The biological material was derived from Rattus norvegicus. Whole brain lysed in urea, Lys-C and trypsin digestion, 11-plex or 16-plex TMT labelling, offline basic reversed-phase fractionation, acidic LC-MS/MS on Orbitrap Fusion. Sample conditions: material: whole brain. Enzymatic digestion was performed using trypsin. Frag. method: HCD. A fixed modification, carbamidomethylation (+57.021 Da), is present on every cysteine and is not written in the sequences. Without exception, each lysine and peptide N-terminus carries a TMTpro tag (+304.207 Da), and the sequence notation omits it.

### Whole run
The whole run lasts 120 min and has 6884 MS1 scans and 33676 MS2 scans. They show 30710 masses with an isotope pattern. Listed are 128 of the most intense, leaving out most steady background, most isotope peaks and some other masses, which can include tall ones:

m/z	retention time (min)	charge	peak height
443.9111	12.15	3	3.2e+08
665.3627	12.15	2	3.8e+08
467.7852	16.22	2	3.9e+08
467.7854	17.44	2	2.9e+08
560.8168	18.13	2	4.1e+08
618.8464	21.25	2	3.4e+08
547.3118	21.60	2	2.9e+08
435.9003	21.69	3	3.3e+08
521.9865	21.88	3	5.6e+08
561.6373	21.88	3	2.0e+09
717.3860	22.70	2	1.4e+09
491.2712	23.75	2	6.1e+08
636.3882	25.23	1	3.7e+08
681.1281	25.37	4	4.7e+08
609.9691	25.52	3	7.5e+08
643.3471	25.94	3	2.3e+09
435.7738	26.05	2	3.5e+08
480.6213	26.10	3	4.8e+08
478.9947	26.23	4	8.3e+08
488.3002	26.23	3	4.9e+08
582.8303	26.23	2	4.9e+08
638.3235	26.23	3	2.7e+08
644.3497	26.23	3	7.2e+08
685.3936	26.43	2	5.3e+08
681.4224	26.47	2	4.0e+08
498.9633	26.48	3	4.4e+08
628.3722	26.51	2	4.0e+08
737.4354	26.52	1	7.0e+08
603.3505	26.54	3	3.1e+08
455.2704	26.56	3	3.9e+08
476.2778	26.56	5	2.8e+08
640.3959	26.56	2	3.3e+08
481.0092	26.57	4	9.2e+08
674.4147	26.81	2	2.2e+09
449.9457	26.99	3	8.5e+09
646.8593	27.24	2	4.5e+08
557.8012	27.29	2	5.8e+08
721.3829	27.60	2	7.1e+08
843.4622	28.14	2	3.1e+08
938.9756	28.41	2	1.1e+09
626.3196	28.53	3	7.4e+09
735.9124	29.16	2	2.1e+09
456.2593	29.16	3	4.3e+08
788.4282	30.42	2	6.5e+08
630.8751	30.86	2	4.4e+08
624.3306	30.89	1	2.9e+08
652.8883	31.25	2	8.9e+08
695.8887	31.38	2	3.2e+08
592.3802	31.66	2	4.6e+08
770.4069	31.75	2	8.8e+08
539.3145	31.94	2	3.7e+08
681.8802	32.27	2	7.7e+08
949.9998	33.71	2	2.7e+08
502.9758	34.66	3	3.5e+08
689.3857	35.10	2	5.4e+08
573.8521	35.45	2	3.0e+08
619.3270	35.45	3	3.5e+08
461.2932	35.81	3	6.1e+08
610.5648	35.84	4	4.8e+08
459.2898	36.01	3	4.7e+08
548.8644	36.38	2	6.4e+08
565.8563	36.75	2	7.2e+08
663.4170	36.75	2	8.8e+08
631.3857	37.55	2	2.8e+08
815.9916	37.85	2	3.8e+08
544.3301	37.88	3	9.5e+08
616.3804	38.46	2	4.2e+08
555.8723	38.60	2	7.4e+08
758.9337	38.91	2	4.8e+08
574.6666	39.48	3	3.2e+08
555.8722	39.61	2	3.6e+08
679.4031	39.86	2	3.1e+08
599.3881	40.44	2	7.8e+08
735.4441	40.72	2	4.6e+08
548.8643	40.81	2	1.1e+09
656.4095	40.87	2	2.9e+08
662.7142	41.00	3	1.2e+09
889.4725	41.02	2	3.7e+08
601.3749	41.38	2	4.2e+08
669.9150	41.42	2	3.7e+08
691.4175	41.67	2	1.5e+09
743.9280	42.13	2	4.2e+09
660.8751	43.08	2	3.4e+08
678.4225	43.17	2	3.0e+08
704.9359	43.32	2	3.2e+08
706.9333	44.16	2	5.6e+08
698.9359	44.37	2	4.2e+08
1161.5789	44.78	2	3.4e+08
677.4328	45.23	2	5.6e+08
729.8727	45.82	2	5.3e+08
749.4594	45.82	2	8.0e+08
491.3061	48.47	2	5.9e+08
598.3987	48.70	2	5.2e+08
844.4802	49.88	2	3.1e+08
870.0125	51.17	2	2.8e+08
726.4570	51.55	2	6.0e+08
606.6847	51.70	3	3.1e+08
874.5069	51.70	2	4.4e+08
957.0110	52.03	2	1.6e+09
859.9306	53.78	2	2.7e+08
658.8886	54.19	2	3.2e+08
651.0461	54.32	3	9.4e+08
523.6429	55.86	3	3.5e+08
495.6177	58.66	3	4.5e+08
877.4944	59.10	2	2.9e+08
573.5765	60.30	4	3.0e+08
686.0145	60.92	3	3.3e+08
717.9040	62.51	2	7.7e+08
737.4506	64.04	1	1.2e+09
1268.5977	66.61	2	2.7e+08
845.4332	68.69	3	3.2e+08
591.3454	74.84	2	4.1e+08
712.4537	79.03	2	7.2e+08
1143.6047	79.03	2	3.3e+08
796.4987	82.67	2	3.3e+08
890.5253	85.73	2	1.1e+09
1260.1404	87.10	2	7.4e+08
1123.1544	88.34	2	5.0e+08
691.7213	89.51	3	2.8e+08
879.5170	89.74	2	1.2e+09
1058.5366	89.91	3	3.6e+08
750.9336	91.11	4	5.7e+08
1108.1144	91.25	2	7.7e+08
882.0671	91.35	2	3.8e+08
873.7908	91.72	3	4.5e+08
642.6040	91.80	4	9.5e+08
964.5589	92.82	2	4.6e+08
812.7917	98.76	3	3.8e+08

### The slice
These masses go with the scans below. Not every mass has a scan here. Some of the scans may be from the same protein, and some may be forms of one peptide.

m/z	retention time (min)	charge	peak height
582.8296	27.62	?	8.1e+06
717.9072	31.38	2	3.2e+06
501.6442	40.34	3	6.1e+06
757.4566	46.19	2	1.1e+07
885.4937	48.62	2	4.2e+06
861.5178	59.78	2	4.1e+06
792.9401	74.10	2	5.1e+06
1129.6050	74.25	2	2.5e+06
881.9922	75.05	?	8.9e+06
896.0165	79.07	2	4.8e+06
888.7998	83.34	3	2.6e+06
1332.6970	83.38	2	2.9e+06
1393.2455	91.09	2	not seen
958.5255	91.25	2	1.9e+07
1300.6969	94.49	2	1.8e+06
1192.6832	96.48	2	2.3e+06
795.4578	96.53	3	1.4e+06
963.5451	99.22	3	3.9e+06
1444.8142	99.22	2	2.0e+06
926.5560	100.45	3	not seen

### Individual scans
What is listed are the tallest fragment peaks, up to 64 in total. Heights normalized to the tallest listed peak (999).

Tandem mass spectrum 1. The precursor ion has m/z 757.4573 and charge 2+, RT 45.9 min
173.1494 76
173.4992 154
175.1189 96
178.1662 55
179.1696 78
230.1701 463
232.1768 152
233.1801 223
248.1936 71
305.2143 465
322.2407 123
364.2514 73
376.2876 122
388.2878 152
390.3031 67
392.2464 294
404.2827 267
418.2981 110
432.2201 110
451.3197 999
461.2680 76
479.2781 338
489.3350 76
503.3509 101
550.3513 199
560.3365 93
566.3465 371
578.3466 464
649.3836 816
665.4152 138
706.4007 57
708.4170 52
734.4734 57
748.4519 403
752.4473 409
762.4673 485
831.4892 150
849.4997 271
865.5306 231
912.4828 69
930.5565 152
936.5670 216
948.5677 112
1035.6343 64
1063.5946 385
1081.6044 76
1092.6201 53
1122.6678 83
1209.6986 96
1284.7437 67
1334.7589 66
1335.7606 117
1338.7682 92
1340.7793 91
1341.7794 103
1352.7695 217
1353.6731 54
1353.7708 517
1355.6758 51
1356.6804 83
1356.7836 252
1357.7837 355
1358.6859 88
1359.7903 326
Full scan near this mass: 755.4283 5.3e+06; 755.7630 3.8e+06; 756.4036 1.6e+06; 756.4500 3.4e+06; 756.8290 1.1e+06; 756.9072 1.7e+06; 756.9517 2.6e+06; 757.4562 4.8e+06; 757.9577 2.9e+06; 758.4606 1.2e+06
Peak assignments:
- y1+, 451.3197
- y2+, 566.3465
- y3+, 665.4152
- y4+, 752.4473
- y5+, 865.5306
- y6+, 936.5670
- y7+, 1035.6343
- y8+, 1122.6678
- b1+, 392.2464
- b2+, 479.2781
- b3+, 578.3466
- b4+, 649.3836
- b5+, 762.4673
- b6+, 849.4997
- b7+, 948.5677
- b8+, 1063.5946
- b2-H2O+, 461.2680
- b3-H2O+, 560.3365
- b6-H2O+, 831.4892
- b7-H2O+, 930.5565
- a1+, 364.2514
- a3+, 550.3513
- a5+, 734.4734
- parent-H2O++, 748.4519
- intact tag, 305.2143
Proposed sequence: SSVALSVDK
Probability: 99%
From: Microtubule-associated protein 4 (Map4, Q5M7W5)

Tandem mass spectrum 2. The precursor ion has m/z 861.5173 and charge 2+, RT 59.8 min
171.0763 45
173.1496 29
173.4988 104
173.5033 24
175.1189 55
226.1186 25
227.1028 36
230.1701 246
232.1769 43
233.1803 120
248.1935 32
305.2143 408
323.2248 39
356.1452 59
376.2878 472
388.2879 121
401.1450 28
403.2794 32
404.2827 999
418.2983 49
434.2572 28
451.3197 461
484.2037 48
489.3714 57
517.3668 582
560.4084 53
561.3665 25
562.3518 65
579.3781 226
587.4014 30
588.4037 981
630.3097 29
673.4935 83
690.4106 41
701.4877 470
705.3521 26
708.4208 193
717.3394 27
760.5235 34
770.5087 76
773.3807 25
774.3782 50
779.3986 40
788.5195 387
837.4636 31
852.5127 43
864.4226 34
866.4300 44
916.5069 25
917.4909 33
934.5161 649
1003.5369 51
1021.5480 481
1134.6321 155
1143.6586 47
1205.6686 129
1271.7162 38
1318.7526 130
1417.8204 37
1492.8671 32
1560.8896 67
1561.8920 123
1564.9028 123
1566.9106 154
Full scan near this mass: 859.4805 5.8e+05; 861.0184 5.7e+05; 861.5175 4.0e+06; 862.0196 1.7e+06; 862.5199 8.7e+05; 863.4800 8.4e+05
Peak assignments:
- y1+, 451.3197
- y2+, 579.3781
- y3+, 708.4208
- y4+, 837.4636
- y5+, 934.5161
- y6+, 1021.5480
- y7+, 1134.6321
- y8+, 1205.6686
- y9+, 1318.7526
- b1+, 404.2827
- b2+, 517.3668
- b3+, 588.4037
- b4+, 701.4877
- b5+, 788.5195
- b8+, 1143.6586
- b9+, 1271.7162
- y2-H2O+, 561.3665
- y2-NH3+, 562.3518
- y3-H2O+, 690.4106
- y5-H2O+, 916.5069
- y5-NH3+, 917.4909
- y6-H2O+, 1003.5369
- b5-H2O+, 770.5087
- a1+, 376.2878
- a2+, 489.3714
- a3+, 560.4084
- a4+, 673.4935
- a5+, 760.5235
- parent-H2O++, 852.5127
- int(PE), 227.1028
- int(PEE), 356.1452
- int(PEEQ), 484.2037
- intact tag, 305.2143
Proposed sequence: VLAISPEEQK
Probability: 99%
From: Unconventional myosin-XVIIIa (Myo18a, D3ZFD0)

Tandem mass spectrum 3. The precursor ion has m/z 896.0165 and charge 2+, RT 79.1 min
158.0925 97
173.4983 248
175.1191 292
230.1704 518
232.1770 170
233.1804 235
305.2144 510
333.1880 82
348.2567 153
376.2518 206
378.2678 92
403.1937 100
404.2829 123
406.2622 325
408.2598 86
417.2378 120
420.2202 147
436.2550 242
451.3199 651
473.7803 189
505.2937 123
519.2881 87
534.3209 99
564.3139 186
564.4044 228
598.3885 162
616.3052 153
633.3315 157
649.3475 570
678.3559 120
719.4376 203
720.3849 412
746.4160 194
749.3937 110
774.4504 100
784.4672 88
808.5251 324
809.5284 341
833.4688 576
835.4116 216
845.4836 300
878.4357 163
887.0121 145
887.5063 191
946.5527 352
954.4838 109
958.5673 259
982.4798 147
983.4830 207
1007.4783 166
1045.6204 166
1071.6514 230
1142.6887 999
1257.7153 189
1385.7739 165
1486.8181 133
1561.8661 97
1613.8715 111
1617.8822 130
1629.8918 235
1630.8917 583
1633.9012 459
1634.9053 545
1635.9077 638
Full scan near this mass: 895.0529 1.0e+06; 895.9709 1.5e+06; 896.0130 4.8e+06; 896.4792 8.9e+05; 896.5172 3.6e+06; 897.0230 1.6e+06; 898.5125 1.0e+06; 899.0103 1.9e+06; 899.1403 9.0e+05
Peak assignments:
- y1+, 175.1191
- y3+, 333.1880
- y4+, 420.2202
- y5+, 519.2881
- y6+, 633.3315
- y7+, 746.4160
- y8+, 845.4836
- y9+, 958.5673
- y10+, 1071.6514
- y11+, 1142.6887
- y12+, 1257.7153
- y13+, 1385.7739
- b1+, 406.2622
- b2+, 534.3209
- b3+, 649.3475
- b4+, 720.3849
- b5+, 833.4688
- b6+, 946.5527
- b7+, 1045.6204
- y1-NH3+, 158.0925
- y4-NH3+, 403.1937
- y6-NH3+, 616.3052
- a1+, 378.2678
- parent-H2O++, 887.0121
- parent-NH3++, 887.5063
- intact tag, 305.2144
Proposed sequence: TQDALIVLNVSGTR
Probability: 99%
From: A-type voltage-gated potassium channel KCND2 (Kcnd2, Q63881)

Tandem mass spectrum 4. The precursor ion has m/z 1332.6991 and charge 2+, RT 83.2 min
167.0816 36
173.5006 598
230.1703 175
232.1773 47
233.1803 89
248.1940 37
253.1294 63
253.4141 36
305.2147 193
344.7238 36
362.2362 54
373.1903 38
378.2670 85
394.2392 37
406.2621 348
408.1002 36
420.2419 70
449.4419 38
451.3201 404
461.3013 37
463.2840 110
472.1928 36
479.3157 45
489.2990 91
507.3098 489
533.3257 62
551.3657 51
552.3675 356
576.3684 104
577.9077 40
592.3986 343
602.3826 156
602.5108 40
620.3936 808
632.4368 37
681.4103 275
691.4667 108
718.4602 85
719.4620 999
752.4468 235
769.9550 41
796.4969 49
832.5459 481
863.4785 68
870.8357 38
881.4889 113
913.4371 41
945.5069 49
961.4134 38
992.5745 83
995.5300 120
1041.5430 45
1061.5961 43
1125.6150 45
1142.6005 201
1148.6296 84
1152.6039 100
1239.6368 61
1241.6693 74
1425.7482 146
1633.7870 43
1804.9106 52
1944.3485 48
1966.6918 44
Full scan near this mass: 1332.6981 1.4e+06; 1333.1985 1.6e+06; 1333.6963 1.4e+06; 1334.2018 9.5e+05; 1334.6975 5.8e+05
Peak assignments:
- y1+, 451.3201
- y2+, 552.3675
- y3+, 681.4103
- y4+, 752.4468
- y5+, 881.4889
- y6+, 995.5300
- y7+, 1142.6005
- y8+, 1241.6693
- y10+, 1425.7482
- b1+, 406.2621
- b2+, 507.3098
- b3+, 620.3936
- b4+, 719.4620
- b5+, 832.5459
- b6+, 992.5745
- b7+, 1152.6039
- b8+, 1239.6368
- y5-H2O+, 863.4785
- b2-H2O+, 489.2990
- b3-H2O+, 602.3826
- a1+, 378.2670
- a2+, 479.3157
- a3+, 592.3986
- a4+, 691.4667
- int(VIC), 373.1903
- int(CCS), 408.1002
- intact tag, 305.2147
Proposed sequence: TTIVICCSPSVFNEAETK
Probability: 99%
From: Kinesin heavy chain isoform 5C (Kif5c, P56536)

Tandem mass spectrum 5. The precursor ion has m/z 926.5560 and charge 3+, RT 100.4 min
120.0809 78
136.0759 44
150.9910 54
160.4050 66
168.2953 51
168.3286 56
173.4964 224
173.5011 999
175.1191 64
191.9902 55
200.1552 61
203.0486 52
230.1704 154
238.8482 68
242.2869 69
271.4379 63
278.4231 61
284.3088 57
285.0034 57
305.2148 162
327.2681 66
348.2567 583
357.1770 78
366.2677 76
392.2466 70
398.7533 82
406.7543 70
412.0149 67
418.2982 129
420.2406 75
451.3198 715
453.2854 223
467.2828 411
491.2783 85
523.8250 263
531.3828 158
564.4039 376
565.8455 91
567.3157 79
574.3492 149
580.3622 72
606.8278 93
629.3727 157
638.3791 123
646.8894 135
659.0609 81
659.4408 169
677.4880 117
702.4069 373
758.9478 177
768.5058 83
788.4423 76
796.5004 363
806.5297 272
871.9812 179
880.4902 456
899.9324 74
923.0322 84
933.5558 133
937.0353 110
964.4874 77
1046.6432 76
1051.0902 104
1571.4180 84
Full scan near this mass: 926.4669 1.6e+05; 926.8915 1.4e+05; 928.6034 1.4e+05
Peak assignments:
- y1+, 451.3198
- y2+, 564.4039
- y3+, 677.4880
- y4+, 806.5297
- b1+, 418.2982
- b2+, 531.3828
- b3+, 659.4408
- b4+, 796.5004
- b4++, 398.7533
- b5+, 933.5558
- b5++, 467.2828
- b6+, 1046.6432
- b6++, 523.8250
- b7++, 574.3492
- b8++, 638.3791
- b9++, 702.4069
- b10++, 758.9478
- b12++, 880.4902
- b13++, 937.0353
- b15++, 1051.0902
- b8-H2O++, 629.3727
- b12-NH3++, 871.9812
- a4+, 768.5058
- int(LQD), 357.1770
- intact tag, 305.2148
Proposed sequence: LLQHHITQQLQDIVEILK
Probability: 99%
From: Protein phosphatase 1H (Ppm1h, Q5M821)

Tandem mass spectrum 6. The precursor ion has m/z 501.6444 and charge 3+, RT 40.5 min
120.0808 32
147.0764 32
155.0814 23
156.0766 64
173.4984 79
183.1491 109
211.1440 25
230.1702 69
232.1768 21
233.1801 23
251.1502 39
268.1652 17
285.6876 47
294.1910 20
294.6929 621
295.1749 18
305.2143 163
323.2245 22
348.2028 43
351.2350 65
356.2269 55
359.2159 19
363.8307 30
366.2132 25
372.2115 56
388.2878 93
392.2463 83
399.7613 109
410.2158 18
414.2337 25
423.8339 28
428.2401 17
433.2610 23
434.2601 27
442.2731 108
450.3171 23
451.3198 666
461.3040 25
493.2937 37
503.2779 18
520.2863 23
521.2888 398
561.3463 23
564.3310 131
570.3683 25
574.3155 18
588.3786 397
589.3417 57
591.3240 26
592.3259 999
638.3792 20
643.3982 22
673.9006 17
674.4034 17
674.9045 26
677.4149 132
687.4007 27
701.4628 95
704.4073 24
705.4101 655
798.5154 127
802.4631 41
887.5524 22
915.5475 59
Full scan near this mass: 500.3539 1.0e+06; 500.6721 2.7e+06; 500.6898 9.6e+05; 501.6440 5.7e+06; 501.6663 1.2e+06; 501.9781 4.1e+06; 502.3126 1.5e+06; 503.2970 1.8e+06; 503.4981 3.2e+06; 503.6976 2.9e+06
Peak assignments:
- y1+, 451.3198
- y2+, 588.3786
- y2++, 294.6929
- y3+, 701.4628
- y3++, 351.2350
- y4+, 798.5154
- y4++, 399.7613
- b1+, 392.2463
- b2+, 521.2888
- b3+, 592.3259
- b4+, 705.4101
- b5+, 802.4631
- b6+, 915.5475
- y2-H2O+, 570.3683
- b2-H2O+, 503.2779
- b3-H2O+, 574.3155
- b4-H2O+, 687.4007
- a2+, 493.2937
- a3+, 564.3310
- a4+, 677.4149
- a6+, 887.5524
- int(LP-CO), 183.1491
- int(LP), 211.1440
- int(LH), 251.1502
- int(PLH), 348.2028
- intact tag, 305.2143
Proposed sequence: SEALPLHK
Probability: 99%
From: HECT domain E3 ubiquitin protein ligase 4 (Hectd4, A0A8I5ZZM0)

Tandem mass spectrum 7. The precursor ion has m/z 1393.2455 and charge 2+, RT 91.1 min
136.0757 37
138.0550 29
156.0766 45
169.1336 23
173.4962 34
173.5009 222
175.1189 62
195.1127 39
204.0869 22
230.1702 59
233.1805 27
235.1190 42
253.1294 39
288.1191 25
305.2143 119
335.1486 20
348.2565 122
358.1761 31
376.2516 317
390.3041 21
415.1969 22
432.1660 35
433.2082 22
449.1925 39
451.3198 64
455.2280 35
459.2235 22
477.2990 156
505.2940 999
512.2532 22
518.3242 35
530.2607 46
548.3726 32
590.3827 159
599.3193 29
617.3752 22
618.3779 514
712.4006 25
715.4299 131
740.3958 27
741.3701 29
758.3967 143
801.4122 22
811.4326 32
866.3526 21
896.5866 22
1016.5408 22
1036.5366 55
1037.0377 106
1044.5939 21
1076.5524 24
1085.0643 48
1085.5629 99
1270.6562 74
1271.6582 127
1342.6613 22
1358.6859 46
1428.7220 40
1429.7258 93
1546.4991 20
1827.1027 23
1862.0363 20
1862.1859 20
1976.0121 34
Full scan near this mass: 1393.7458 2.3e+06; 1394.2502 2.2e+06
Peak assignments:
- y1+, 175.1189
- y2+, 335.1486
- y3+, 449.1925
- y6+, 758.3967
- y12+, 1270.6562
- y14+, 1428.7220
- b1+, 376.2516
- b2+, 505.2940
- b3+, 618.3779
- b4+, 715.4299
- y3-NH3+, 432.1660
- y6-NH3+, 741.3701
- a1+, 348.2565
- a2+, 477.2990
- a3+, 590.3827
- int(PP), 195.1127
- int(PPY), 358.1761
- int(PYTA), 433.2082
- int(PPPY), 455.2280
- int(PPYT), 459.2235
- int(PPYTA), 530.2607
- imm. Y, 136.0757
- intact tag, 305.2143
Proposed sequence: AELPPPYTAIASPGTSGIPVINCR
Probability: 90%
From: Type 2 phosphatidylinositol 4,5-bisphosphate 4-phosphatase (Pip4p2, Q4V888)

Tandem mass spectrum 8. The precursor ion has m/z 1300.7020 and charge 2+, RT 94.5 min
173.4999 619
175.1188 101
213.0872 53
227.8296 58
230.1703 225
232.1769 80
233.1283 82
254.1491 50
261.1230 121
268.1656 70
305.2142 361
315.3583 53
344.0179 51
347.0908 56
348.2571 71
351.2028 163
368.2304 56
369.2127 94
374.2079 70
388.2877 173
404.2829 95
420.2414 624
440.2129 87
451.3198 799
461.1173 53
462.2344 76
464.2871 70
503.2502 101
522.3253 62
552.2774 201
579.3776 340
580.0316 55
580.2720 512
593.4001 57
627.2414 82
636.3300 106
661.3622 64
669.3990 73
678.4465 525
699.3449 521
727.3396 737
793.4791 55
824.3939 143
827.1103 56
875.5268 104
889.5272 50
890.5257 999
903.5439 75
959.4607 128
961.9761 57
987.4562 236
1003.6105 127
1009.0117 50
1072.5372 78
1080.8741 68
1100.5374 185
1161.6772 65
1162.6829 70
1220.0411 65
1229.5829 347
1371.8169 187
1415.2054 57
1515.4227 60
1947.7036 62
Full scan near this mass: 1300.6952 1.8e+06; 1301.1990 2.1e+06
Peak assignments:
- y1+, 451.3198
- y2+, 579.3776
- y3+, 678.4465
- y4+, 793.4791
- y5+, 890.5257
- y6+, 1003.6105
- y8+, 1161.6772
- y10+, 1371.8169
- b1+, 420.2414
- b2+, 580.2720
- b3+, 727.3396
- b4+, 824.3939
- b5+, 987.4562
- b6+, 1100.5374
- b7+, 1229.5829
- a2+, 552.2774
- a3+, 699.3449
- a5+, 959.4607
- int(PD), 213.0872
- int(PY-CO), 233.1283
- int(PY), 261.1230
- int(PLG), 268.1656
- int(PLGT), 369.2127
- int(PYL), 374.2079
- int(PDVQ), 440.2129
- int(PYLE), 503.2502
- intact tag, 305.2142
- y8+ 13C, 1162.6829
Proposed sequence: DCFPYLEPLGTIPDVQK
Probability: 99%
From: Inactive phospholipase C-like protein 1 (Plcl1, Q62688)

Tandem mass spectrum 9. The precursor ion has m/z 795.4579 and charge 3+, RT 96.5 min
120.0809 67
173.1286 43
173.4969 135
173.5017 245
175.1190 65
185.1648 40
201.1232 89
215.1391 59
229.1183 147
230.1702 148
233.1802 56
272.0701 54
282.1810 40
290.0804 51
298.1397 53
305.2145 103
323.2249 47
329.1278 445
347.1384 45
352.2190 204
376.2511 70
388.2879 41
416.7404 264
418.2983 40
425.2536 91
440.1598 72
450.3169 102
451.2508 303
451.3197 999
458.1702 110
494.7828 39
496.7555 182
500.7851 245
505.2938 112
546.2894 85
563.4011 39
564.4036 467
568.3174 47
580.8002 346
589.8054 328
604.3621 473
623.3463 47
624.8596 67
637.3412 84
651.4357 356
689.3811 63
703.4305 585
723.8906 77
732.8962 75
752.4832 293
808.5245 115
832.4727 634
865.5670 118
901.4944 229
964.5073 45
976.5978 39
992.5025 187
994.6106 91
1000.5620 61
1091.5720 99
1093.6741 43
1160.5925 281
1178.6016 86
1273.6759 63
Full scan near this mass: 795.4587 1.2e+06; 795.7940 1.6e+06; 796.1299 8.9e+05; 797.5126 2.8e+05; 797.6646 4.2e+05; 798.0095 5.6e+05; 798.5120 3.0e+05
Peak assignments:
- y1+, 451.3197
- y2+, 564.4036
- y3+, 651.4357
- y4+, 752.4832
- y5+, 865.5670
- y6+, 994.6106
- y7+, 1093.6741
- b1+, 376.2511
- b2+, 505.2938
- b3+, 604.3621
- b4+, 703.4305
- b5+, 832.4727
- b6+, 992.5025
- b7+, 1091.5720
- b8+, 1178.6016
- y6-H2O+, 976.5978
- b8-H2O+, 1160.5925
- b9-H2O+, 1273.6759
- a6+, 964.5073
- int(SL-CO), 173.1286
- int(SL), 201.1232
- int(LT), 215.1391
- int(EV), 229.1183
- int(EC-H2O), 272.0701
- int(EC), 290.0804
- int(CVS-H2O), 329.1278
- int(CVS), 347.1384
- intact tag, 305.2145
Proposed sequence: AEVVECVSLVELTSLK
Probability: 99%
From: Adenine phosphoribosyltransferase (Aprt, P36972)

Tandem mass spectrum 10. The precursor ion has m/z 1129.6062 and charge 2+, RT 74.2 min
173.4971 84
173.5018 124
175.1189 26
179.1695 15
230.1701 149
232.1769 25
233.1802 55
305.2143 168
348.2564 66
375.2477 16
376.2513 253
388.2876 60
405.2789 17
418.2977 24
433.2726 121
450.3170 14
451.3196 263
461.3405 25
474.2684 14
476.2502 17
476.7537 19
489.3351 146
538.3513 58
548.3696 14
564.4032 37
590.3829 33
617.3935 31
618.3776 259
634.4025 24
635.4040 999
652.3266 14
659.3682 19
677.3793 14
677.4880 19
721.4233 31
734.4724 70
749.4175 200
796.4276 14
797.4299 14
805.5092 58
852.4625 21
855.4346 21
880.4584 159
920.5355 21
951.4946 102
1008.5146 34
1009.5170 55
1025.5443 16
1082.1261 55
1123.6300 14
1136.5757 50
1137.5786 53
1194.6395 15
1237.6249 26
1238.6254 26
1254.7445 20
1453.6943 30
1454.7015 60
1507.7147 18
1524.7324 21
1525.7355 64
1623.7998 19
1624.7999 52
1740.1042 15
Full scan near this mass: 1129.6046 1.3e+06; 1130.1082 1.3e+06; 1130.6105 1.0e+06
Peak assignments:
- y1+, 451.3196
- y2+, 538.3513
- y3+, 635.4040
- y4+, 734.4724
- y5+, 805.5092
- y6+, 920.5355
- b1+, 376.2513
- b2+, 489.3351
- b3+, 618.3776
- b4+, 749.4175
- b5+, 880.4584
- b6+, 951.4946
- b7+, 1008.5146
- b8+, 1136.5757
- b9+, 1237.6249
- b11+, 1453.6943
- b12+, 1524.7324
- b13+, 1623.7998
- y3-H2O+, 617.3935
- b12-NH3+, 1507.7147
- a1+, 348.2564
- a2+, 461.3405
- a3+, 590.3829
- a4+, 721.4233
- a5+, 852.4625
- intact tag, 305.2143
- b8+ 13C, 1137.5786
- b9+ 13C, 1238.6254
Proposed sequence: ALEMMAGQTTDAVPSK
Probability: 99%
From: Microtubule-associated protein 4 (Map4, Q5M7W5)

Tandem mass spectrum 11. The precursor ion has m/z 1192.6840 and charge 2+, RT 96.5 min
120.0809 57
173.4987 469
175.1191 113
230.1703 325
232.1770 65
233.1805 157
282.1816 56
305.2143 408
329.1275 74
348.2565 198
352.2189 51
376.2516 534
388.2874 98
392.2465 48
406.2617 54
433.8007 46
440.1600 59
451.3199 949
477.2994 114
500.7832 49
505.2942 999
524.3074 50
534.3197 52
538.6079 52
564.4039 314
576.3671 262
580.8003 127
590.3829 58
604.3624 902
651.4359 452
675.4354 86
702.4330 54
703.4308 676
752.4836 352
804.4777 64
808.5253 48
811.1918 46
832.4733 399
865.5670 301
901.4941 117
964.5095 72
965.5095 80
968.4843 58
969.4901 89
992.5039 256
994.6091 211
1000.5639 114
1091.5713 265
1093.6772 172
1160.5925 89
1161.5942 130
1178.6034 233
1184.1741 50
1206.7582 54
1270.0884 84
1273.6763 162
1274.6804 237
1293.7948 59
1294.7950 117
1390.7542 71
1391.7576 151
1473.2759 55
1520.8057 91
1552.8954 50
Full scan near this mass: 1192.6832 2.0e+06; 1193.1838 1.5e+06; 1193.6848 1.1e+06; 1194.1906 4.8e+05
The same neutral mass as scan 9, at another charge and at about the same time. The peaks in common include that scan's b8+, y1+, y2+, y3+, y4+, y5+, y6+ and y7+.
Peak assignments:
- y1+, 451.3199
- y2+, 564.4039
- y3+, 651.4359
- y4+, 752.4836
- y5+, 865.5670
- y6+, 994.6091
- y7+, 1093.6772
- y8+, 1206.7582
- y9+, 1293.7948
- y11+, 1552.8954
- b1+, 376.2516
- b2+, 505.2942
- b3+, 604.3624
- b4+, 703.4308
- b5+, 832.4733
- b6+, 992.5039
- b7+, 1091.5713
- b8+, 1178.6034
- b10+, 1390.7542
- b8-H2O+, 1160.5925
- b9-H2O+, 1273.6763
- a1+, 348.2565
- a2+, 477.2994
- a3+, 576.3671
- a4+, 675.4354
- a5+, 804.4777
- a6+, 964.5095
- parent-NH3++, 1184.1741
- intact tag, 305.2143
- a6+ 13C, 965.5095
- b9-H2O+ 13C, 1274.6804
Proposed sequence: AEVVECVSLVELTSLK
Probability: 99%
From: Adenine phosphoribosyltransferase (Aprt, P36972)

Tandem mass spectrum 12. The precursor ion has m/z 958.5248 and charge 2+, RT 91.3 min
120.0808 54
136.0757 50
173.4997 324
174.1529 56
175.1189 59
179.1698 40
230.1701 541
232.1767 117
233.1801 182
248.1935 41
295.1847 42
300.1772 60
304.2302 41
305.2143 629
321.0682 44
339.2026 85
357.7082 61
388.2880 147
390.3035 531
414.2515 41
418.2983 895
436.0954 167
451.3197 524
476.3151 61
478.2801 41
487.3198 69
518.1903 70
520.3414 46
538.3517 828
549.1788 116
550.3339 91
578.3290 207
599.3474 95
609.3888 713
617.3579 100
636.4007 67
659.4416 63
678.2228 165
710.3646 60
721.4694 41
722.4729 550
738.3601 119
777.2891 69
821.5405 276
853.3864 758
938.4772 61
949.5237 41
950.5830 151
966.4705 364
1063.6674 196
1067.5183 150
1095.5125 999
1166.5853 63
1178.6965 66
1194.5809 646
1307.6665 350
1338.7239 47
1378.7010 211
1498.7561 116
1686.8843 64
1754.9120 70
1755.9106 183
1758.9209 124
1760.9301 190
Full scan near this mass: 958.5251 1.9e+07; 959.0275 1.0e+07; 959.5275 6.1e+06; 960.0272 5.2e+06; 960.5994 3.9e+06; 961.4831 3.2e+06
Peak assignments:
- y1+, 451.3197
- y2+, 538.3517
- y3+, 609.3888
- y4+, 722.4729
- y5+, 821.5405
- y6+, 950.5830
- y7+, 1063.6674
- y8+, 1178.6965
- y9+, 1338.7239
- y10+, 1498.7561
- b1+, 418.2983
- b2+, 578.3290
- b3+, 738.3601
- b4+, 853.3864
- b5+, 966.4705
- b6+, 1095.5125
- b7+, 1194.5809
- b8+, 1307.6665
- b9+, 1378.7010
- y2-H2O+, 520.3414
- a1+, 390.3035
- a2+, 550.3339
- a3+, 710.3646
- a5+, 938.4772
- a6+, 1067.5183
- a7+, 1166.5853
- parent-H2O++, 949.5237
- int(CC), 321.0682
- int(CCD), 436.0954
- int(CDLE), 518.1903
- int(CCDL), 549.1788
- intact tag, 305.2143
Proposed sequence: ICCDLEVLASK
Probability: 99%
From: Propionyl-CoA carboxylase beta chain, mitochondrial (Pccb, P07633)

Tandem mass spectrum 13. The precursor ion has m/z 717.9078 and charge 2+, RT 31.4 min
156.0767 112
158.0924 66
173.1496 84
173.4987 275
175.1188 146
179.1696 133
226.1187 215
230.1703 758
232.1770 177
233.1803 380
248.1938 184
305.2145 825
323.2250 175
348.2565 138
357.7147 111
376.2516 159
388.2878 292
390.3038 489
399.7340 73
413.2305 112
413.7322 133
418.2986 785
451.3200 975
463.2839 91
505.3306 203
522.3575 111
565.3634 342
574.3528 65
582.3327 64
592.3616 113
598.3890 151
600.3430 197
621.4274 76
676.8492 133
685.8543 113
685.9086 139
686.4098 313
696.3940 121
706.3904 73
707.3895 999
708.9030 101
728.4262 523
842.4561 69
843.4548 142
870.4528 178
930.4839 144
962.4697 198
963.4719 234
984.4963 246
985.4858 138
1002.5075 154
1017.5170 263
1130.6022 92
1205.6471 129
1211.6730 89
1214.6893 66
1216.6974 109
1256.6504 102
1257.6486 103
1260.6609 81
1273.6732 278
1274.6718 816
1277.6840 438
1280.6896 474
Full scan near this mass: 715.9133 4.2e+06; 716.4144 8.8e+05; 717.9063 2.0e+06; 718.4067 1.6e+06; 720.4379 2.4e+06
Peak assignments:
- y1+, 451.3200
- y2+, 565.3634
- y3+, 728.4262
- y4+, 843.4548
- y5+, 930.4839
- y6+, 1017.5170
- b1+, 418.2986
- b2+, 505.3306
- b3+, 592.3616
- b4+, 707.3895
- b5+, 870.4528
- b6+, 984.4963
- b3-H2O+, 574.3528
- a1+, 390.3038
- a5+, 842.4561
- parent-H2O++, 708.9030
- intact tag, 305.2145
Proposed sequence: LSSDYNK
Probability: 99%
From: Kinesin heavy chain isoform 5C (Kif5c, P56536)

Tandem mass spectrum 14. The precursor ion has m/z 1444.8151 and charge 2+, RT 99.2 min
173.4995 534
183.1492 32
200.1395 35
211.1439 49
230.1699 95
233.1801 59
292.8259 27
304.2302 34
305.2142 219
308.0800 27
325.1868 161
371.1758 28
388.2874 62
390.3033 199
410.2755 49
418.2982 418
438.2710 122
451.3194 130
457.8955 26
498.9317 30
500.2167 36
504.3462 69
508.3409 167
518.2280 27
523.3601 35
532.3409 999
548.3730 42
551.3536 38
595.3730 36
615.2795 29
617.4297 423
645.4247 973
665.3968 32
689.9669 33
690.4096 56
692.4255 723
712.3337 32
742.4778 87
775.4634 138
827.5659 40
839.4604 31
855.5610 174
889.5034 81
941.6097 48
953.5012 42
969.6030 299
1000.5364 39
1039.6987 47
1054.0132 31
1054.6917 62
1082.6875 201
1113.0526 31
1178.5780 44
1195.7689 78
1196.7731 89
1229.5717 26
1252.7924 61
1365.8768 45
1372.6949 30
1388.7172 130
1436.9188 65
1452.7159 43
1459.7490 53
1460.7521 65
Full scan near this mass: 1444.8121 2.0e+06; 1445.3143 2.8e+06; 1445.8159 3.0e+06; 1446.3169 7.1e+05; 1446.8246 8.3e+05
Peak assignments:
- y1+, 451.3194
- y2+, 508.3409
- y3+, 595.3730
- y4+, 692.4255
- y5+, 839.4604
- y6+, 953.5012
- y10+, 1452.7159
- b1+, 418.2982
- b2+, 532.3409
- b3+, 645.4247
- b4+, 742.4778
- b5+, 855.5610
- b6+, 969.6030
- b7+, 1082.6875
- b8+, 1195.7689
- b9+, 1252.7924
- b10+, 1365.8768
- b11+, 1436.9188
- y5-CH4SO+, 775.4634
- y6-CH4SO+, 889.5034
- y8-CH4SO+, 1178.5780
- y10-CH4SO+, 1388.7172
- y11-CH4SO+, 1459.7490
- a1+, 390.3033
- a2+, 504.3462
- a3+, 617.4297
- a5+, 827.5659
- a6+, 941.6097
- a7+, 1054.6917
- int(LP-CO), 183.1492
- int(LP), 211.1439
- int(NLP), 325.1868
- int(PLC), 371.1758
- int(NLPI), 438.2710
- int(PLCE), 500.2167
- int(PINII), 551.3536
- intact tag, 305.2142
- b8+ 13C, 1196.7731
- y11-CH4SO+ 13C, 1460.7521
Proposed sequence: LNLPINIIGLAPLCENM(+15.99)PSGK
Probability: 99%
From: Cytosol aminopeptidase (Lap3, Q68FS4)

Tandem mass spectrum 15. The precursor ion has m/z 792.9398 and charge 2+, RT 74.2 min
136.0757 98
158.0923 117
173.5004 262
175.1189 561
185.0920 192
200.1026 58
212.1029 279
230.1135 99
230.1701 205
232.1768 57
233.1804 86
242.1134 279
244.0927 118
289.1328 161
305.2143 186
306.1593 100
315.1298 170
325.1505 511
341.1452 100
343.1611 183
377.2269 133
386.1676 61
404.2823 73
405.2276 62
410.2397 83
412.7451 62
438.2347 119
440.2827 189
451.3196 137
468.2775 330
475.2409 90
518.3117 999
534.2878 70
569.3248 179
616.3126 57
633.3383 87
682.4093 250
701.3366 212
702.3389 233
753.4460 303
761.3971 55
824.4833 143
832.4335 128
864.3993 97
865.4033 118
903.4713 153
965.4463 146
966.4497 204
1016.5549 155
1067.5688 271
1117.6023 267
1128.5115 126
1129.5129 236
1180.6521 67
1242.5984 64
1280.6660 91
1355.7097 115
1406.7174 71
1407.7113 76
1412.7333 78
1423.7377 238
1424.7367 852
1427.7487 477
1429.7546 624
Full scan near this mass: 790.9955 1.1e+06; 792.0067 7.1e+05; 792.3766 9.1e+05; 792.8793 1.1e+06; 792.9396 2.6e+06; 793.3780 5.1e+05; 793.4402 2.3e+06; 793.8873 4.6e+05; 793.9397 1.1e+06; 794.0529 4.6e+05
Peak assignments:
- y1+, 175.1189
- y2+, 306.1593
- y3+, 405.2276
- y4+, 518.3117
- y5+, 633.3383
- y6+, 761.3971
- y7+, 832.4335
- y8+, 903.4713
- y9+, 1016.5549
- y10+, 1117.6023
- b1+, 468.2775
- b2+, 569.3248
- b3+, 682.4093
- b4+, 753.4460
- b5+, 824.4833
- b7+, 1067.5688
- b8+, 1180.6521
- y1-NH3+, 158.0923
- y2-NH3+, 289.1328
- y5-NH3+, 616.3126
- a1+, 440.2827
- int(AQD), 315.1298
- int(AAQD), 386.1676
- imm. Y, 136.0757
- intact tag, 305.2143
Proposed sequence: YTLAAQDLVMR
Probability: 99%
From: Protein phosphatase 1H (Ppm1h, Q5M821)

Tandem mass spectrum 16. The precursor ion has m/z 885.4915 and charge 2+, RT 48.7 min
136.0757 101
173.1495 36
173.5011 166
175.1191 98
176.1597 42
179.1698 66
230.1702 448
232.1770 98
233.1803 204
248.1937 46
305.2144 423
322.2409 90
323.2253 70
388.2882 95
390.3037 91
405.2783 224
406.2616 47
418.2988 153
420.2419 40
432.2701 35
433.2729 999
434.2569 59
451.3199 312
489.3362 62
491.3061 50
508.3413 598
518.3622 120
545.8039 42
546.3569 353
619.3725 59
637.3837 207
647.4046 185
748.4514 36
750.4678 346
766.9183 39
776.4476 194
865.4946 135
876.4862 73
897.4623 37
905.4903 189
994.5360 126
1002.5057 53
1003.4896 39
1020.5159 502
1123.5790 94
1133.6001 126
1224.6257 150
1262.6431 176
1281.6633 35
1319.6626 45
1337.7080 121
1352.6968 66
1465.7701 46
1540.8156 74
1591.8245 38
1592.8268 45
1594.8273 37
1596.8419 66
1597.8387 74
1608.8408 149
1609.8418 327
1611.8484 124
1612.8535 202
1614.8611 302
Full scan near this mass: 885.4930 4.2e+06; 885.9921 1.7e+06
Peak assignments:
- y1+, 451.3199
- y2+, 508.3413
- y3+, 637.3837
- y4+, 750.4678
- y5+, 865.4946
- y6+, 994.5360
- y7+, 1123.5790
- y8+, 1224.6257
- y9+, 1337.7080
- b1+, 433.2729
- b2+, 546.3569
- b3+, 647.4046
- b4+, 776.4476
- b5+, 905.4903
- b6+, 1020.5159
- b7+, 1133.6001
- b8+, 1262.6431
- b9+, 1319.6626
- y3-H2O+, 619.3725
- b6-H2O+, 1002.5057
- b6-NH3+, 1003.4896
- a1+, 405.2783
- a2+, 518.3622
- a4+, 748.4514
- parent-H2O++, 876.4862
- intact tag, 305.2144
Proposed sequence: QITEEDLEGK
Probability: 99%
From: U4/U6.U5 small nuclear ribonucleoprotein 27 kDa protein (Snrnp27, A6IAY9)

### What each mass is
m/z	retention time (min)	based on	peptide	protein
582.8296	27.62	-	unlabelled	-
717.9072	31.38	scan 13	LSSDYNK	Kif5c
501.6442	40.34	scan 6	SEALPLHK	Hectd4
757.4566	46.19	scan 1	SSVALSVDK	Map4
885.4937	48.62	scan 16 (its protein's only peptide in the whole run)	QITEEDLEGK	Snrnp27 (rests on one peptide)
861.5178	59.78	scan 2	VLAISPEEQK	Myo18a
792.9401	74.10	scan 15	YTLAAQDLVMR	Ppm1h
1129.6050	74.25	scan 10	ALEMMAGQTTDAVPSK	Map4
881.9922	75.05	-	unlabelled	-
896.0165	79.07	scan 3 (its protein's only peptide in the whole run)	TQDALIVLNVSGTR	Kcnd2 (rests on one peptide)
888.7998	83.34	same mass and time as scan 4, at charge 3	TTIVICCSPSVFNEAETK	Kif5c
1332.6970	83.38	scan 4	TTIVICCSPSVFNEAETK	Kif5c
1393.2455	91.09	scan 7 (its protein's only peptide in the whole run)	AELPPPYTAIASPGTSGIPVINCR	Pip4p2 (rests on one peptide)
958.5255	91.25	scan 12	ICCDLEVLASK	Pccb
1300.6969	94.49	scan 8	DCFPYLEPLGTIPDVQK	Plcl1
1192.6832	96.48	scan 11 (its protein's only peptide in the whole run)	AEVVECVSLVELTSLK	Aprt (rests on one peptide)
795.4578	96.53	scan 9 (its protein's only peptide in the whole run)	AEVVECVSLVELTSLK	Aprt (rests on one peptide)
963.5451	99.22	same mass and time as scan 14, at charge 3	LNLPINIIGLAPLCENM(+15.99)PSGK	Lap3
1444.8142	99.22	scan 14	LNLPINIIGLAPLCENM(+15.99)PSGK	Lap3
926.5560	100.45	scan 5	LLQHHITQQLQDIVEILK	Ppm1h

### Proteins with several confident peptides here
- Scans 1 and 10: 2 peptides of Microtubule-associated protein 4 (Map4, Q5M7W5). These scans cover residues 240-255 and 872-880 of its 1057 residues.
- Scans 4 and 13: 2 peptides of Kinesin heavy chain isoform 5C (Kif5c, P56536). These scans cover residues 298-315 and 748-754 of its 955 residues.
- Scans 5 and 15: 2 peptides of Protein phosphatase 1H (Ppm1h, Q5M821). These scans cover residues 164-181 and 466-476 of its 513 residues.